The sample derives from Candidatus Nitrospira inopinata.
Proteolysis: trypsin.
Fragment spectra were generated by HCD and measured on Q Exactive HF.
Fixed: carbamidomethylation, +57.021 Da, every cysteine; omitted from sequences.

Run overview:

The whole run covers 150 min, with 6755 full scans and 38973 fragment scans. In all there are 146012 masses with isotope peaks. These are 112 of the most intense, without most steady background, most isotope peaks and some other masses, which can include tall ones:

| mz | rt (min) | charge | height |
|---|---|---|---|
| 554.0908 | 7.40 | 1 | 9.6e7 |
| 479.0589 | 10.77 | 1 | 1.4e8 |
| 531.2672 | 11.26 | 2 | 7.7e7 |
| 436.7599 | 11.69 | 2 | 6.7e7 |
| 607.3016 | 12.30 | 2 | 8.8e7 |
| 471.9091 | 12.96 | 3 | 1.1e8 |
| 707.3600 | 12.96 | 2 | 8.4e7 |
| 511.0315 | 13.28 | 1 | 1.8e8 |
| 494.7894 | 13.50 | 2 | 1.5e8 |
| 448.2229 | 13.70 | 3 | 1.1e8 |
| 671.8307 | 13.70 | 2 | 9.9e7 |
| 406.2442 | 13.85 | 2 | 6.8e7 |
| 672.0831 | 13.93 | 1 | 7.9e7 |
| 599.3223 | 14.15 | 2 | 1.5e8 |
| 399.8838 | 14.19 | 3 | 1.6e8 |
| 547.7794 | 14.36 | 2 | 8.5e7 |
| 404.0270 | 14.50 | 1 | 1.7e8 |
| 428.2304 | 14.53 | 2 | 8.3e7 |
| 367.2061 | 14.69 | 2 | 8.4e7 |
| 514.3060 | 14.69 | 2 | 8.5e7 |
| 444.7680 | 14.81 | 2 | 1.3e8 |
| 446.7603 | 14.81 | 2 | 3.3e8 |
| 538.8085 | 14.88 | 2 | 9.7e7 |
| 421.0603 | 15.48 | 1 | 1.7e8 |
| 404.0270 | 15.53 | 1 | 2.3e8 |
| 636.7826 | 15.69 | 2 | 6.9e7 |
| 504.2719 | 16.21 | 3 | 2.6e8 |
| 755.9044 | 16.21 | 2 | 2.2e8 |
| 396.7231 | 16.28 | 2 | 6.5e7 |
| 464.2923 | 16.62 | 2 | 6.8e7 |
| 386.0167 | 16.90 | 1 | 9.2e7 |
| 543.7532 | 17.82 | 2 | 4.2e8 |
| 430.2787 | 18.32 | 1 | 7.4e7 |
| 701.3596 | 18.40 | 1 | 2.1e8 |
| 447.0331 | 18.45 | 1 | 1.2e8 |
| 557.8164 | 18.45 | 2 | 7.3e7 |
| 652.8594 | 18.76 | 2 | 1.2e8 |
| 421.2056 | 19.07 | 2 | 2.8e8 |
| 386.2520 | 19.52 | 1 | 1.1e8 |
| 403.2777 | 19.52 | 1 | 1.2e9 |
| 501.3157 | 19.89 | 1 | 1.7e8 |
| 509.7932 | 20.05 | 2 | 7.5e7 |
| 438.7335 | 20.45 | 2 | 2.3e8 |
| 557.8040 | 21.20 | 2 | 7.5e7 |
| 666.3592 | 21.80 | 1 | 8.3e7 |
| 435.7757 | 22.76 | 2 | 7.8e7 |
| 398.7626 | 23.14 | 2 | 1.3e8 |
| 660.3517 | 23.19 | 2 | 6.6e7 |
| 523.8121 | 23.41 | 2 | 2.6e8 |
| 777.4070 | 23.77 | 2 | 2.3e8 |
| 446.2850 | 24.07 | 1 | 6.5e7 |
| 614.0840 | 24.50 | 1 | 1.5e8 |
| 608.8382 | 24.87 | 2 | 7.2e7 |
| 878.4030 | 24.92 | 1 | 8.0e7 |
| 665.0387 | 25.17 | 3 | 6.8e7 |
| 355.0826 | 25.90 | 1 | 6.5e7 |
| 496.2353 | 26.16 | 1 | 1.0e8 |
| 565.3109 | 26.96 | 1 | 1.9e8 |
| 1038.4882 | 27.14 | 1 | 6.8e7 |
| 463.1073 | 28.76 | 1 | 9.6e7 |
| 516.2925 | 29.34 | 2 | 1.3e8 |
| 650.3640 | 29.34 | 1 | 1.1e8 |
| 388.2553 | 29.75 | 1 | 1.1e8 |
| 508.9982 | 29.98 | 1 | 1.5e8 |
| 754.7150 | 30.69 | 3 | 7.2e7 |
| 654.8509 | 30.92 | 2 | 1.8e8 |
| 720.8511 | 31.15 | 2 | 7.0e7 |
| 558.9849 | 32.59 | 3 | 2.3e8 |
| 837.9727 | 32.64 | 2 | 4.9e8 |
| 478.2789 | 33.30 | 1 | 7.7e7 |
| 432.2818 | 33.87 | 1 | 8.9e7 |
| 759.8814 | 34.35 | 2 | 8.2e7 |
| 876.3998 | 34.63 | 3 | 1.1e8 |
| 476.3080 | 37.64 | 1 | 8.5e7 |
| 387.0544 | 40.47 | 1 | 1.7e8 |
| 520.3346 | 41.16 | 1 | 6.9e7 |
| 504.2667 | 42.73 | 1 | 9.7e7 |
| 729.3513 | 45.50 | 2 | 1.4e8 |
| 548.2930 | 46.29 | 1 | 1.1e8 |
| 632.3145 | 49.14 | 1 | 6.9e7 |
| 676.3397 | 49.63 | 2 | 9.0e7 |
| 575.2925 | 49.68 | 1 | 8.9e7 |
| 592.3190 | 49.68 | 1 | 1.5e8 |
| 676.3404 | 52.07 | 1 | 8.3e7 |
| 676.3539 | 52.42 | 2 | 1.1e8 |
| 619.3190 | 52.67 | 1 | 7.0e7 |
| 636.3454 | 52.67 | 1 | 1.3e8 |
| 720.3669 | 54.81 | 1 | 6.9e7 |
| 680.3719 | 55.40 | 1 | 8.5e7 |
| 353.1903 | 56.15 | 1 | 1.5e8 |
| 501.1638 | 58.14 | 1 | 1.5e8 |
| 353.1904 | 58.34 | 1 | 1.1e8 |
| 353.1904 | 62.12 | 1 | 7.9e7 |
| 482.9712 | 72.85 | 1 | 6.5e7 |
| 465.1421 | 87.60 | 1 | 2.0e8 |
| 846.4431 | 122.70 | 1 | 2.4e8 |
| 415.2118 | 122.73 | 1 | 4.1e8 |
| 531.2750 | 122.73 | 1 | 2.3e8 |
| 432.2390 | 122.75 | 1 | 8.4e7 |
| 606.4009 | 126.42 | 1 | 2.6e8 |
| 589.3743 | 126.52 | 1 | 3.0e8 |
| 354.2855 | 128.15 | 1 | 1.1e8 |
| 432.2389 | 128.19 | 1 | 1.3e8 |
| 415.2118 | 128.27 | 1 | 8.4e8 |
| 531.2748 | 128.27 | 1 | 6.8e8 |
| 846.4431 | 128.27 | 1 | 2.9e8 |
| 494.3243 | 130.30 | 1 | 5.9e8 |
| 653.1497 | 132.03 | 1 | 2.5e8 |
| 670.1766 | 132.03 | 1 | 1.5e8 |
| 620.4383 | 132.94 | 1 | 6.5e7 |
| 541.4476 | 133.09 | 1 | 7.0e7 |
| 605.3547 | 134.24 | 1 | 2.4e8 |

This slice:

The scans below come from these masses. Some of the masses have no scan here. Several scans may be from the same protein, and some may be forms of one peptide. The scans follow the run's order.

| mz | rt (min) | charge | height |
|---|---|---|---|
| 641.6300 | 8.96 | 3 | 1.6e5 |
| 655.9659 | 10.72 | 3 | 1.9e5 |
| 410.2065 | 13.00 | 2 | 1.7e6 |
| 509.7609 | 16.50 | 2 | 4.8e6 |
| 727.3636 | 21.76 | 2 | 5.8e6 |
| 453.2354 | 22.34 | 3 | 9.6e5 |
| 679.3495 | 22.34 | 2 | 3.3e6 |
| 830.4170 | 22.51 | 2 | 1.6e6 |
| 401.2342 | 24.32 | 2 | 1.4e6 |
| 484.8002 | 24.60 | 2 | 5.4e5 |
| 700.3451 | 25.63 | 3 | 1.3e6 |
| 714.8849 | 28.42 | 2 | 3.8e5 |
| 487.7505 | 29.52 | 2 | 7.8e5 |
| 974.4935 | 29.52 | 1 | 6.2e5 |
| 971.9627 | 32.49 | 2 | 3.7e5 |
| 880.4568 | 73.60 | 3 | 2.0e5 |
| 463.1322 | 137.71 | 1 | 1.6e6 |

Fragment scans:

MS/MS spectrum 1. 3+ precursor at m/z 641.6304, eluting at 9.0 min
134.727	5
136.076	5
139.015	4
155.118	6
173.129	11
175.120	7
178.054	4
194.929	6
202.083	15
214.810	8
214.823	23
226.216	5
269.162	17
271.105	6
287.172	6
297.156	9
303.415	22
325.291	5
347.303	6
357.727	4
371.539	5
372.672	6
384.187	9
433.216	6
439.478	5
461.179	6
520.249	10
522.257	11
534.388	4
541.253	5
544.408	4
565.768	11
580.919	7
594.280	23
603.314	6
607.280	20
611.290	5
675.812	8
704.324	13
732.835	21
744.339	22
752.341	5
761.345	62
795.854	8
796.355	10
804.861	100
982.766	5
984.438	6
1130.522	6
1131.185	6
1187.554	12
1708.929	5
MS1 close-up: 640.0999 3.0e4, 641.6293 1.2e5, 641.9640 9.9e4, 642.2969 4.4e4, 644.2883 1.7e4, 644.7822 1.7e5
Candidate sequences:
#1 GGSISGGGYGSGGGKHSSGGGSR 99%
Protein: Keratin, type II cytoskeletal 2 epidermal (KRT2, P35908, Homo sapiens) (or a close relative), a common contaminant
Annotation:
* 175.12 = y1+
* 433.22 = y5+
* 520.25 = y6+
* 607.28 = y7+
* 744.34 = y8+
* 372.67 = y8++
* 522.26 = y12++
* 1130.52 = y13+
* 565.77 = y13++
* 1187.55 = y14+
* 594.28 = y14++
* 675.81 = y15++
* 704.32 = y16++
* 732.84 = y17++
* 761.35 = y18++
* 804.86 = y19++
* 202.08 = b3+
* 752.34 = y18-H2O++
* 795.85 = y19-H2O++
* 796.36 = y19-NH3++
* 297.16 = b4-H2O+
* 384.19 = b5-H2O+
* 136.08 = imm(Y)

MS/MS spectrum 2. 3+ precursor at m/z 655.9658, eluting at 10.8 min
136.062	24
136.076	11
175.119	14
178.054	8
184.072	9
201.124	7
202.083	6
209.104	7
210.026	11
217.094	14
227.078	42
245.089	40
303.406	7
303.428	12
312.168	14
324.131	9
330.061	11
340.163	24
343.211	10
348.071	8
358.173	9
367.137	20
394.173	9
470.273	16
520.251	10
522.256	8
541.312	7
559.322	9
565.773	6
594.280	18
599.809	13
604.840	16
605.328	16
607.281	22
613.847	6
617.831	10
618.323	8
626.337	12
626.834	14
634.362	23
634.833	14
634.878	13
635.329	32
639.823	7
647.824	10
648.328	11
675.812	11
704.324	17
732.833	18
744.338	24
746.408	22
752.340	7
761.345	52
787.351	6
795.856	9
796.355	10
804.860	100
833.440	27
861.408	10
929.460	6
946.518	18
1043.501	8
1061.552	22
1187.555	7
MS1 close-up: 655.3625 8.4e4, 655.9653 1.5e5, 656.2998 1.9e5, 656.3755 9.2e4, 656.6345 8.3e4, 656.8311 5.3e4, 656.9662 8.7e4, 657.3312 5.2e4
Compared with scan 1, this peptide measures about 43.01 Da heavier. Shared peaks include that scan's y13++, y14+, y14++, y15++, y16++, y17++, y18++ and y19++. Shifted by that mass: scan 1's b3+ to 245.09.
Candidate sequences:
#1 [+43.0058]-GGSISGGGYGSGGGKHSSGGGSR 85%
#2 something unlisted 15%
Protein: Keratin, type II cytoskeletal 2 epidermal (KRT2, P35908, Homo sapiens) (or a close relative), a common contaminant
Annotation:
* 175.12 = y1+
* 520.25 = y6+
* 607.28 = y7+
* 744.34 = y8+
* 929.46 = y10+
* 1043.50 = y12+
* 522.26 = y12++
* 565.77 = y13++
* 1187.56 = y14+
* 594.28 = y14++
* 675.81 = y15++
* 704.32 = y16++
* 732.83 = y17++
* 761.35 = y18++
* 804.86 = y19++
* 861.41 = y20++
* 245.09 = b3+
* 358.17 = b4+
* 795.86 = b19++
* 752.34 = y18-H2O++
* 796.36 = y19-NH3++
* 227.08 = b3-H2O+
* 340.16 = b4-H2O+
* 217.09 = a3+
* 184.07 = internal SGG-H2O
* 201.12 = internal SI
* 202.08 = internal SGG
* 136.08 = imm(Y)

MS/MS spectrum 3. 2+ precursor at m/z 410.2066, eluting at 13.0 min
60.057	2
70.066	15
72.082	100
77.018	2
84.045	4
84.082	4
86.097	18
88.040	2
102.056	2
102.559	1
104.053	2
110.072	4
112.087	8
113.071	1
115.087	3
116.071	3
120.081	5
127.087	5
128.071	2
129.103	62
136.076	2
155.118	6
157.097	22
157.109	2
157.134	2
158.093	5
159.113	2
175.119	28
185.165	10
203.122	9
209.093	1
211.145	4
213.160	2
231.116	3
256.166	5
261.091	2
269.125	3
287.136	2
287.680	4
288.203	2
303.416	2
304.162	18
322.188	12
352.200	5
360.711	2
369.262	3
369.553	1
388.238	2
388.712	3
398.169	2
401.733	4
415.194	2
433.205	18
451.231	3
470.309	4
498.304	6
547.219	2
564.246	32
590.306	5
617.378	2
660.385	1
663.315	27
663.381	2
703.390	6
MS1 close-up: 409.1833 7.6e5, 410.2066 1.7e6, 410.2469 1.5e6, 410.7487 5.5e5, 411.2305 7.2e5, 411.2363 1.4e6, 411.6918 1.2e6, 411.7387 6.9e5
Candidate sequences:
#1 GVVMEER 98%
Protein: Putative Peptidase M16 (NITINOP_1496, A0A0S4KQ42, Candidatus Nitrospira)
Annotation:
* 175.12 = y1+
* 304.16 = y2+
* 433.21 = y3+
* 564.25 = y4+
* 663.32 = y5+
* 157.10 = b2+
* 256.17 = b3+
* 157.11 = y1-H2O+
* 158.09 = y1-NH3+
* 287.14 = y2-NH3+
* 415.19 = y3-H2O+
* 547.22 = y4-NH3+
* 129.10 = a2+
* 203.12 = internal VM-CO
* 231.12 = internal VM
* 261.09 = internal ME
* 72.08 = imm(V)
* 84.05 = imm(E-H2O)
* 102.06 = imm(E)
* 104.05 = imm(M)
* 112.09 = imm(R-NH3)

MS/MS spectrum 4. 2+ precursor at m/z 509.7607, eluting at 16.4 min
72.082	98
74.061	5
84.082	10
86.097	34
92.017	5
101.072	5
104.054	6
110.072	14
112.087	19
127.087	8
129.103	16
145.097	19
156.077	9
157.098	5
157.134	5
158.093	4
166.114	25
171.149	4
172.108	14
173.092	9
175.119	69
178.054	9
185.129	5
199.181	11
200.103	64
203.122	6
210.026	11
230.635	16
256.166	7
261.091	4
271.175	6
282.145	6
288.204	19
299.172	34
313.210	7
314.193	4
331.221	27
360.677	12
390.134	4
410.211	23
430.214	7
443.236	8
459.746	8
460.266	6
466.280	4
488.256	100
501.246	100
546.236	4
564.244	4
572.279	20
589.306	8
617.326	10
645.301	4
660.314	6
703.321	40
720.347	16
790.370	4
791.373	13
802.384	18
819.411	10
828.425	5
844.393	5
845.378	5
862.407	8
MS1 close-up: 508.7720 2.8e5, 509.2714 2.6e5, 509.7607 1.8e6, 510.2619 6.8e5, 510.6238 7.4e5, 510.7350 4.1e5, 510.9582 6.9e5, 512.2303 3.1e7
Candidate sequences:
#1 [+43.0058]-GVVMEERR 90%
Protein: Putative Peptidase M16 (NITINOP_1496, A0A0S4KQ42, Candidatus Nitrospira)
Annotation:
* 175.12 = y1+
* 331.22 = y2+
* 460.27 = y3+
* 589.31 = y4+
* 720.35 = y5+
* 360.68 = y5++
* 819.41 = y6+
* 410.21 = y6++
* 459.75 = y7++
* 200.10 = b2+
* 299.17 = b3+
* 430.21 = b4+
* 844.39 = b7+
* 158.09 = y1-NH3+
* 313.21 = y2-H2O+
* 314.19 = y2-NH3+
* 443.24 = y3-NH3+
* 572.28 = y4-NH3+
* 703.32 = y5-NH3+
* 802.38 = y6-NH3+
* 172.11 = a2+
* 271.18 = a3+
* 501.25 = precursor-NH3++
* 261.09 = internal ME
* 390.13 = internal MEE
* 546.24 = internal MEER
* 72.08 = imm(V)
* 104.05 = imm(M)
* 112.09 = imm(R-NH3)

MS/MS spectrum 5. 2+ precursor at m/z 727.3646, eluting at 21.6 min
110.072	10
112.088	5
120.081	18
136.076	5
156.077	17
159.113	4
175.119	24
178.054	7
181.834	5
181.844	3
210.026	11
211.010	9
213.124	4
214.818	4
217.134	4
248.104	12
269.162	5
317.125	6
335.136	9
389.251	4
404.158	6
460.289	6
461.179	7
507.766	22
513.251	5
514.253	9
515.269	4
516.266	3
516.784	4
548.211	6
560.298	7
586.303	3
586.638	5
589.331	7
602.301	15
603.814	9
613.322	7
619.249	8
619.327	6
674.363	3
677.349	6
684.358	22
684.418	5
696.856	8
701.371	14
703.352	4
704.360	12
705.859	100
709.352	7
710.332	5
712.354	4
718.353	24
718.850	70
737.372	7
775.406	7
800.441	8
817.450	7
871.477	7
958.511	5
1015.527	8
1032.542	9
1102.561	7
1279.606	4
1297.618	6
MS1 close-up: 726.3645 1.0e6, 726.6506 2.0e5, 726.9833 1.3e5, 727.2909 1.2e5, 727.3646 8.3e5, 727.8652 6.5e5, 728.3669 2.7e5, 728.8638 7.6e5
Candidate sequences:
#1 [+43.0058]-GFSSGSAVVSGGSRR 90%
Protein: Keratin, type II cytoskeletal 2 epidermal (KRT2, P35908, Homo sapiens) (or a close relative), a common contaminant
Annotation:
* 175.12 = y1+
* 619.33 = y6+
* 516.78 = y11++
* 560.30 = y12++
* 603.81 = y13++
* 677.35 = y14++
* 248.10 = b2+
* 335.14 = b3+
* 1279.61 = b14+
* 515.27 = y5-NH3+
* 602.30 = y6-NH3+
* 701.37 = y7-NH3+
* 800.44 = y8-NH3+
* 871.48 = y9-NH3+
* 958.51 = y10-NH3+
* 1015.53 = y11-NH3+
* 1102.56 = y12-NH3+
* 317.13 = b3-H2O+
* 404.16 = b4-H2O+
* 461.18 = b5-H2O+
* 548.21 = b6-H2O+
* 619.25 = b7-H2O+
* 718.35 = precursor-H2O++
* 718.85 = precursor-NH3++
* 112.09 = imm(R-NH3)
* 120.08 = imm(F)

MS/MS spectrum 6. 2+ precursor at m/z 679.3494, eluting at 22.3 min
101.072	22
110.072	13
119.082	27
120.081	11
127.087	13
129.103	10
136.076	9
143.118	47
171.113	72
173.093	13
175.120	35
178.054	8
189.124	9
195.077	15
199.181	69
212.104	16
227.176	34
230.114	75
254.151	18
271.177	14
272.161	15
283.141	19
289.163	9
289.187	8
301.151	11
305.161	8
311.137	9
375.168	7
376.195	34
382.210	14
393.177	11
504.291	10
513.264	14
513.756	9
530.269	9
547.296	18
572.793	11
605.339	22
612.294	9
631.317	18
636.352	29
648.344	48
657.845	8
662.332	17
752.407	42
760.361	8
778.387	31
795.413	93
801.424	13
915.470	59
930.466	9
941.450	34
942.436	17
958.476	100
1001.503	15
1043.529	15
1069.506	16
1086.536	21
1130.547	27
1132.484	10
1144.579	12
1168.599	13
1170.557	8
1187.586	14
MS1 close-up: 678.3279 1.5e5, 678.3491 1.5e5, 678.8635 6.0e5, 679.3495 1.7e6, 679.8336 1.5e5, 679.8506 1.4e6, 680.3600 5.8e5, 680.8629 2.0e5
Candidate sequences:
#1 VATQYFTK[+43.0058]SNR 90%
Protein: Putative Peptidase M16 (NITINOP_1496, A0A0S4KQ42, Candidatus Nitrospira)
Annotation:
* 175.12 = y1+
* 289.16 = y2+
* 376.20 = y3+
* 547.30 = y4+
* 648.34 = y5+
* 795.41 = y6+
* 958.48 = y7+
* 1086.54 = y8+
* 1187.59 = y9+
* 171.11 = b2+
* 272.16 = b3+
* 530.27 = y4-NH3+
* 631.32 = y5-NH3+
* 778.39 = y6-NH3+
* 941.45 = y7-NH3+
* 1069.51 = y8-NH3+
* 1170.56 = y9-NH3+
* 254.15 = b3-H2O+
* 382.21 = b4-H2O+
* 143.12 = a2+
* 173.09 = internal AT
* 212.10 = internal TQ-H2O
* 230.11 = internal TQ
* 283.14 = internal ATQ-H2O
* 301.15 = internal ATQ
* 375.17 = internal TQY-H2O
* 393.18 = internal TQY
* 101.07 = imm(Q)
* 120.08 = imm(F)
* 136.08 = imm(Y)

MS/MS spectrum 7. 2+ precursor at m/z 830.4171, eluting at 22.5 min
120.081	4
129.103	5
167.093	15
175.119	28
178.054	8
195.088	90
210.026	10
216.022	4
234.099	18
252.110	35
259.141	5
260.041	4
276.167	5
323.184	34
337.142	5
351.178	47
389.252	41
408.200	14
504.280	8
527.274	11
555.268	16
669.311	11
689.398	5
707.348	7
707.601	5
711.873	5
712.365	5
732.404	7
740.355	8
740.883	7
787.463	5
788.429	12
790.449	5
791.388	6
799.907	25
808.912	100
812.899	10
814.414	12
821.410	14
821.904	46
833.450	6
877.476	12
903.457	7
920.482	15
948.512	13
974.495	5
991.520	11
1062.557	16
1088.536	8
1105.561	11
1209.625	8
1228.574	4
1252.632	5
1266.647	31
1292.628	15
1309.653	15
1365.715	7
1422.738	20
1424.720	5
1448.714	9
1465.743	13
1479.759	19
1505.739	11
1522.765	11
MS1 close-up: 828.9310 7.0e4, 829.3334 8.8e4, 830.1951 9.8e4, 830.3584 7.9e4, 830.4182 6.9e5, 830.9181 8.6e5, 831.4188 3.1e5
Candidate sequences:
#1 HGGVGFNASTGK[+43.0058]DLTR 75%
#2 something unlisted 25%
Protein: Putative Peptidase M16 (NITINOP_1496, A0A0S4KQ42, Candidatus Nitrospira), if the peptide is right
Annotation:
* 175.12 = y1+
* 276.17 = y2+
* 389.25 = y3+
* 504.28 = y4+
* 732.40 = y6+
* 833.45 = y7+
* 920.48 = y8+
* 991.52 = y9+
* 1105.56 = y10+
* 1252.63 = y11+
* 1309.65 = y12+
* 1465.74 = y14+
* 1522.77 = y15+
* 195.09 = b2+
* 252.11 = b3+
* 351.18 = b4+
* 408.20 = b5+
* 555.27 = b6+
* 669.31 = b7+
* 740.36 = b8+
* 259.14 = y2-NH3+
* 903.46 = y8-NH3+
* 974.50 = y9-NH3+
* 1088.54 = y10-NH3+
* 1292.63 = y12-NH3+
* 1448.71 = y14-NH3+
* 1505.74 = y15-NH3+
* 234.10 = b3-H2O+
* 167.09 = a2+
* 323.18 = a4+
* 527.27 = a6+
* 821.41 = precursor-H2O++
* 821.90 = precursor-NH3++
* 120.08 = imm(F)

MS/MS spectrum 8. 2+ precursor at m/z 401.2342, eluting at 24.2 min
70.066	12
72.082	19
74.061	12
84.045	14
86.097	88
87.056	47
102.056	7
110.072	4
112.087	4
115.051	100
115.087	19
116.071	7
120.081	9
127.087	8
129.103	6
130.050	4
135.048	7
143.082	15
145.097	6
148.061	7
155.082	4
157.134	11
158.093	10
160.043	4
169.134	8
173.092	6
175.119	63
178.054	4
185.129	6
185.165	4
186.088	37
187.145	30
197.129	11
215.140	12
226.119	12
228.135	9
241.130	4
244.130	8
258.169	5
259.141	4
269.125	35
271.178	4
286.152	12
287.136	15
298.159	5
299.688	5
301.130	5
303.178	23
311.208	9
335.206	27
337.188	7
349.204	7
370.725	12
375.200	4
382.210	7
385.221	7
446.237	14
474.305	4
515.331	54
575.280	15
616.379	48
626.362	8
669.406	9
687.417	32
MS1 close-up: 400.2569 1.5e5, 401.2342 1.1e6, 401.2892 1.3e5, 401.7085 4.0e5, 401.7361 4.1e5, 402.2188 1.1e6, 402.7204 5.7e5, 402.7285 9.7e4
Candidate sequences:
#1 NATLNLR 45%
#2 something unlisted 55%
Protein: Putative Peptidase M16 (NITINOP_1496, A0A0S4KQ42, Candidatus Nitrospira), if the peptide is right
Annotation:
* 175.12 = y1+
* 515.33 = y4+
* 258.17 = y4++
* 616.38 = y5+
* 687.42 = y6+
* 186.09 = b2+
* 287.14 = b3+
* 271.18 = y2-NH3+
* 385.22 = y3-NH3+
* 299.69 = y5-H2O++
* 669.41 = y6-H2O+
* 335.21 = y6-H2O++
* 269.13 = b3-H2O+
* 382.21 = b4-H2O+
* 87.06 = a1+
* 158.09 = a2+
* 259.14 = a3+
* 145.10 = internal AT-CO
* 155.08 = internal AT-H2O
* 173.09 = internal AT
* 187.15 = internal TL-CO
* 197.13 = internal TL-H2O
* 215.14 = internal TL
* 228.14 = internal LN
* 74.06 = imm(T)
* 86.10 = imm(L/I)
* 112.09 = imm(R-NH3)

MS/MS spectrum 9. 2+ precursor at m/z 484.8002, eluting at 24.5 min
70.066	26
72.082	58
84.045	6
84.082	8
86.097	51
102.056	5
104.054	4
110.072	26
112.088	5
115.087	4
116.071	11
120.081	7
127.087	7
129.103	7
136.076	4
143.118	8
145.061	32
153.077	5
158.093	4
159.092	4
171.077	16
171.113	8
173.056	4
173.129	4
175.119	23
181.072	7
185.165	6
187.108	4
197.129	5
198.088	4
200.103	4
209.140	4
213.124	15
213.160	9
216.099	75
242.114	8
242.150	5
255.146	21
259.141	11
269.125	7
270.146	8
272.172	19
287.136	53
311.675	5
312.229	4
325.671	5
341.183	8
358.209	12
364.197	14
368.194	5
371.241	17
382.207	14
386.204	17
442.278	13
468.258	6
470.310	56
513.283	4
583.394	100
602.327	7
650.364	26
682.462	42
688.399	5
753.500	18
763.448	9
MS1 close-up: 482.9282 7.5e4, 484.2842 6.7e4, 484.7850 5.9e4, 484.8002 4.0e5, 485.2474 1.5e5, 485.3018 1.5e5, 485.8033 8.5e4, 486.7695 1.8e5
Candidate sequences:
#1 SGAAVIVVPR 99%
Protein: Anti-sigma factor antagonist (NITINOP_1425, A0A0S4KSZ5, Candidatus Nitrospira)
Annotation:
* 175.12 = y1+
* 272.17 = y2+
* 371.24 = y3+
* 470.31 = y4+
* 583.39 = y5+
* 682.46 = y6+
* 753.50 = y7+
* 145.06 = b2+
* 216.10 = b3+
* 287.14 = b4+
* 386.20 = b5+
* 158.09 = y1-NH3+
* 255.15 = y2-NH3+
* 198.09 = b3-H2O+
* 269.13 = b4-H2O+
* 368.19 = b5-H2O+
* 259.14 = a4+
* 358.21 = a5+
* 143.12 = internal AV-CO
* 171.11 = internal AV
* 185.17 = internal VI-CO
* 197.13 = internal VP
* 200.10 = internal GAA
* 213.16 = internal VI
* 242.15 = internal AAV
* 312.23 = internal VIV
* 70.07 = imm(P)
* 72.08 = imm(V)
* 86.10 = imm(L/I)
* 112.09 = imm(R-NH3)

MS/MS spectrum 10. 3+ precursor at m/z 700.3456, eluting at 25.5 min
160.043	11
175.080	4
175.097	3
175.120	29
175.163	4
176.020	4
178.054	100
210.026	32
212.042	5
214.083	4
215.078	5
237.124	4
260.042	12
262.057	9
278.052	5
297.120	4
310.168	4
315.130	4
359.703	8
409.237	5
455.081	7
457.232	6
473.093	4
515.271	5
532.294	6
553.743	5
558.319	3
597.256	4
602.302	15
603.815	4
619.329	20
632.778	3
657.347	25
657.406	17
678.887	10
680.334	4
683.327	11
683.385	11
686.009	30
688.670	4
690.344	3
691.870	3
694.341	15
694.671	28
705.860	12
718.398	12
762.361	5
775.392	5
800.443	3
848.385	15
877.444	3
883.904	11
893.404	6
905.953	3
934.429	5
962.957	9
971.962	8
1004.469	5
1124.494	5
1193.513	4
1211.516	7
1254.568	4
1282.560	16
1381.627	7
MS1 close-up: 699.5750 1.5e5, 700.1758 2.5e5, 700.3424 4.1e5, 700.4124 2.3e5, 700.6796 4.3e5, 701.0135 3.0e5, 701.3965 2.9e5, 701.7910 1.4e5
Candidate sequences:
#1 [+43.0058]-GGGGGGFRGFSSGSAVVSGGSRR 30%
#2 something unlisted 70%
Protein: Keratin, type II cytoskeletal 2 epidermal (KRT2, P35908, Homo sapiens) (or a close relative), a common contaminant, if the peptide is right
Annotation:
* 175.12 = y1+
* 532.29 = y5+
* 619.33 = y6+
* 310.17 = y6++
* 718.40 = y7+
* 359.70 = y7++
* 409.24 = y8++
* 603.82 = y13++
* 705.86 = y15++
* 215.08 = b3+
* 893.40 = b10+
* 1124.49 = b13+
* 1211.52 = b14+
* 1282.56 = b15+
* 1381.63 = b16+
* 962.96 = b22++
* 515.27 = y5-NH3+
* 602.30 = y6-NH3+
* 800.44 = y8-NH3+
* 775.39 = y16-NH3++
* 877.44 = y18-NH3++
* 905.95 = y19-NH3++
* 553.74 = b13-H2O++
* 1193.51 = b14-H2O+
* 597.26 = b14-H2O++
* 632.78 = b15-H2O++
* 1254.57 = a15+
* 694.34 = precursor-H2O+++
* 694.67 = precursor-NH3+++

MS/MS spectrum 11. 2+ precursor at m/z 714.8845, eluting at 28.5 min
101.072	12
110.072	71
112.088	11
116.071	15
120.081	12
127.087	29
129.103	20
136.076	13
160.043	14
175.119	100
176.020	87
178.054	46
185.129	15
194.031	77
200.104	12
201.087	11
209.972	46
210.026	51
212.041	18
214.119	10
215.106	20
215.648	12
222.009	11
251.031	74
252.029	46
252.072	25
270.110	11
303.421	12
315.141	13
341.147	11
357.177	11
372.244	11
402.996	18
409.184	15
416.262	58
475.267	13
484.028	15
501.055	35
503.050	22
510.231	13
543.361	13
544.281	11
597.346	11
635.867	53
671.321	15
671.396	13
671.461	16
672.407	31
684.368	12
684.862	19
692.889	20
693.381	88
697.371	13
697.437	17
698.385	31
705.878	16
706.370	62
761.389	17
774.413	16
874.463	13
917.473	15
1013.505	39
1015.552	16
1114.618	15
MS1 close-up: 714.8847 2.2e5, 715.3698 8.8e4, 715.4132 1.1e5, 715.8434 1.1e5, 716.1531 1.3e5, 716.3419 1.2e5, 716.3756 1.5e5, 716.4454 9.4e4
Candidate sequences:
#1 [+43.0058]-DRVAAVTAADIQR 70%
#2 something unlisted 30%
Protein: Putative Peptidase M16 (NITINOP_1496, A0A0S4KQ42, Candidatus Nitrospira), if the peptide is right
Annotation:
* 175.12 = y1+
* 416.26 = y3+
* 774.41 = y7+
* 1015.55 = y10+
* 1114.62 = y11+
* 635.87 = y12++
* 315.14 = b2+
* 1013.51 = b10+
* 705.88 = precursor-H2O++
* 706.37 = precursor-NH3++
* 357.18 = internal DIQ
* 101.07 = imm(Q)
* 112.09 = imm(R-NH3)

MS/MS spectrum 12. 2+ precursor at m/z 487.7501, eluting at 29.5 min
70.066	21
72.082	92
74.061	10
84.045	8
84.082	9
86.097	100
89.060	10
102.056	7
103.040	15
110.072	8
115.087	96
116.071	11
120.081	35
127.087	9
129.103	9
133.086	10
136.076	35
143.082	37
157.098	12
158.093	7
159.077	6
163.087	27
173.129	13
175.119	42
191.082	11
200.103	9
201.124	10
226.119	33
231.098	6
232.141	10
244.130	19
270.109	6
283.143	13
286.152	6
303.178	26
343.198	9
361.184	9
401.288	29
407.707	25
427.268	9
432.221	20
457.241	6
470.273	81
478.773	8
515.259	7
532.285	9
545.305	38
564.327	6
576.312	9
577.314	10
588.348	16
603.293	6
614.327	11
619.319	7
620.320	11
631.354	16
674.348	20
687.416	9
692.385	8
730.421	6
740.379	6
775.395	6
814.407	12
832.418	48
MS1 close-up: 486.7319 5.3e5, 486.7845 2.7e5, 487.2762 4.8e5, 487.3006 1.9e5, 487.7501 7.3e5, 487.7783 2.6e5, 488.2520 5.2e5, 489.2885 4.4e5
Candidate sequences:
#1 [+43.0058]-VGTELEQR 90%
Protein: Putative Peptidase M16 (NITINOP_1496, A0A0S4KQ42, Candidatus Nitrospira)
Annotation:
* 175.12 = y1+
* 303.18 = y2+
* 432.22 = y3+
* 545.31 = y4+
* 674.35 = y5+
* 775.40 = y6+
* 832.42 = y7+
* 143.08 = b1+
* 200.10 = b2+
* 158.09 = y1-NH3+
* 286.15 = y2-NH3+
* 814.41 = y7-H2O+
* 407.71 = y7-H2O++
* 283.14 = b3-H2O+
* 115.09 = a1+
* 159.08 = internal GT
* 231.10 = internal TE
* 72.08 = imm(V)
* 74.06 = imm(T)
* 84.05 = imm(E-H2O)
* 86.10 = imm(L/I)
* 102.06 = imm(E)

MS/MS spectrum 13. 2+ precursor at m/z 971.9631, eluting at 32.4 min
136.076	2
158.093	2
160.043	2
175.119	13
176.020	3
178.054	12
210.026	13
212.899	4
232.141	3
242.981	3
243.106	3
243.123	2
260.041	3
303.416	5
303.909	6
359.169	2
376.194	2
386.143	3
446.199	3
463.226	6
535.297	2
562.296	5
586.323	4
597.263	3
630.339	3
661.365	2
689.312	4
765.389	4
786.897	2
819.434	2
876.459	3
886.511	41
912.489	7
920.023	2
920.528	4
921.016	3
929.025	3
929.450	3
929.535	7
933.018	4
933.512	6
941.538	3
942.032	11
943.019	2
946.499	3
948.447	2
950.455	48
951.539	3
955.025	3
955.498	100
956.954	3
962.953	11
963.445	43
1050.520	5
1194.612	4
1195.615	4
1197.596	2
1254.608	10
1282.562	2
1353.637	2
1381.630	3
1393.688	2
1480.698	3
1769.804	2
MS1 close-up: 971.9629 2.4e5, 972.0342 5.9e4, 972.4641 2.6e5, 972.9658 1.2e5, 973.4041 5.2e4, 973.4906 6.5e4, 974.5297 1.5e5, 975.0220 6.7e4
Candidate sequences:
#1 [+43.0058]-GGGGGGFRGFSSGSAVVSGGSR 85%
#2 something unlisted 15%
Protein: Keratin, type II cytoskeletal 2 epidermal (KRT2, P35908, Homo sapiens) (or a close relative), a common contaminant
Annotation:
* 175.12 = y1+
* 376.19 = y4+
* 463.23 = y5+
* 562.30 = y6+
* 661.37 = y7+
* 819.43 = y9+
* 876.46 = y10+
* 1050.52 = y12+
* 1197.60 = y13+
* 1254.61 = y14+
* 386.14 = b6+
* 689.31 = b8+
* 1282.56 = b15+
* 1381.63 = b16+
* 1480.70 = b17+
* 158.09 = y1-NH3+
* 359.17 = y4-NH3+
* 446.20 = y5-NH3+
* 1393.69 = y15-NH3+
* 597.26 = b14-H2O++
* 1353.64 = a16+
* 962.95 = precursor-H2O++
* 963.45 = precursor-NH3++

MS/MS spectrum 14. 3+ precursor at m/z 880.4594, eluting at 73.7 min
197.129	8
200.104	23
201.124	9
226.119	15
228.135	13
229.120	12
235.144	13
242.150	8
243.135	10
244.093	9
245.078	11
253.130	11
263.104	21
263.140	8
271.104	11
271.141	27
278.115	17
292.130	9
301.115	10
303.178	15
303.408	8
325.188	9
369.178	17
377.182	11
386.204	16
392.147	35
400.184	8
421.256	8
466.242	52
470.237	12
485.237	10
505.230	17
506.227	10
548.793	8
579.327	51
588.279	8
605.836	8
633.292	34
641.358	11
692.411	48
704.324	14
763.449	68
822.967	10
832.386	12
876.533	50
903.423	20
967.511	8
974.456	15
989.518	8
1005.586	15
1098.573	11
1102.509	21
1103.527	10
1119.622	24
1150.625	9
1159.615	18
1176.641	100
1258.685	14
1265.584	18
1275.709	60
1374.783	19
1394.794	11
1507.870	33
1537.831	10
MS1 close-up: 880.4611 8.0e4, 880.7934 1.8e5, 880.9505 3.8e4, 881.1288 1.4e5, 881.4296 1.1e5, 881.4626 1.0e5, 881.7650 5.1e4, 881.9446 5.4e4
Candidate sequences:
#1 FDELQAQAAQYVVGNELALLYQR 99%
Protein: Putative Peptidase M16 (NITINOP_1496, A0A0S4KQ42, Candidatus Nitrospira)
Annotation:
* 303.18 = y2+
* 466.24 = y3+
* 579.33 = y4+
* 692.41 = y5+
* 763.45 = y6+
* 876.53 = y7+
* 1119.62 = y9+
* 1176.64 = y10+
* 1275.71 = y11+
* 1374.78 = y12+
* 1537.83 = y13+
* 263.10 = b2+
* 392.15 = b3+
* 505.23 = b4+
* 633.29 = b5+
* 704.32 = b6+
* 832.39 = b7+
* 903.42 = b8+
* 974.46 = b9+
* 1265.58 = b11+
* 1159.62 = y10-NH3+
* 1258.69 = y11-NH3+
* 200.10 = internal QA
* 235.14 = internal YV-CO
* 242.15 = internal LQ
* 243.14 = internal EL
* 244.09 = internal NE
* 245.08 = internal DE
* 263.14 = internal YV
* 271.14 = internal AQA
* 292.13 = internal QY
* 301.12 = internal GNE
* 400.18 = internal VGNE

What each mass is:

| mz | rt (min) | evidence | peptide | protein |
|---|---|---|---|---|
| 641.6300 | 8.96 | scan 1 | GGSISGGGYGSGGGKHSSGGGSR | KRT2 of Homo sapiens (or a close relative), a contaminant |
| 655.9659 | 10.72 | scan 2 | [+43.0058]-GGSISGGGYGSGGGKHSSGGGSR | KRT2 of Homo sapiens (or a close relative), a contaminant |
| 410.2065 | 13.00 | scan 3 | GVVMEER | Putative Peptidase M16 (A0A0S4KQ42) |
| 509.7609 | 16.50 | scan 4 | [+43.0058]-GVVMEERR | Putative Peptidase M16 (A0A0S4KQ42) |
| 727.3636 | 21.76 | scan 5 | [+43.0058]-GFSSGSAVVSGGSRR | KRT2 of Homo sapiens (or a close relative), a contaminant |
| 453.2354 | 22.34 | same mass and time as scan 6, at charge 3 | VATQYFTK[+43.0058]SNR | Putative Peptidase M16 (A0A0S4KQ42) |
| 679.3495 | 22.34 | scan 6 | VATQYFTK[+43.0058]SNR | Putative Peptidase M16 (A0A0S4KQ42) |
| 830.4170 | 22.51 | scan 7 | HGGVGFNASTGK[+43.0058]DLTR (uncertain) | Putative Peptidase M16 (A0A0S4KQ42), if the peptide is right |
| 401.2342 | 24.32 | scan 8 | NATLNLR (only a guess) | Putative Peptidase M16 (A0A0S4KQ42), if the peptide is right |
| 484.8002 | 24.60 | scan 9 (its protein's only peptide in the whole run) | SGAAVIVVPR | Anti-sigma factor antagonist (A0A0S4KSZ5) (rests on one peptide) |
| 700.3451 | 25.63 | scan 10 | [+43.0058]-GGGGGGFRGFSSGSAVVSGGSRR (only a guess) | KRT2 of Homo sapiens (or a close relative), a contaminant, if the peptide is right |
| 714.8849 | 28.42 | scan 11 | [+43.0058]-DRVAAVTAADIQR (uncertain) | Putative Peptidase M16 (A0A0S4KQ42), if the peptide is right |
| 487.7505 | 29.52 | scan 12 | [+43.0058]-VGTELEQR | Putative Peptidase M16 (A0A0S4KQ42) |
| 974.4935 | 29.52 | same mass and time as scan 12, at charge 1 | [+43.0058]-VGTELEQR | Putative Peptidase M16 (A0A0S4KQ42) |
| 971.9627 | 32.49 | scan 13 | [+43.0058]-GGGGGGFRGFSSGSAVVSGGSR | KRT2 of Homo sapiens (or a close relative), a contaminant |
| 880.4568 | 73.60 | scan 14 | FDELQAQAAQYVVGNELALLYQR | Putative Peptidase M16 (A0A0S4KQ42) |
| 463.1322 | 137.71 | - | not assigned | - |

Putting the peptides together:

- Scans 1, 2, 5 and 13: 3 peptides of Keratin, type II cytoskeletal 2 epidermal (KRT2, P35908, Homo sapiens), a common contaminant. These scans cover residues 13-35 and 581-603 of its 639 residues. Scan 10 may belong here too.
- Scans 3, 4, 6, 12 and 14: 5 peptides of Putative Peptidase M16 (NITINOP_1496, A0A0S4KQ42, Candidatus Nitrospira). These scans cover residues 122-129, 155-177, 227-234 and 500-510 of its 533 residues. Scans 7, 8 and 11 may belong here too.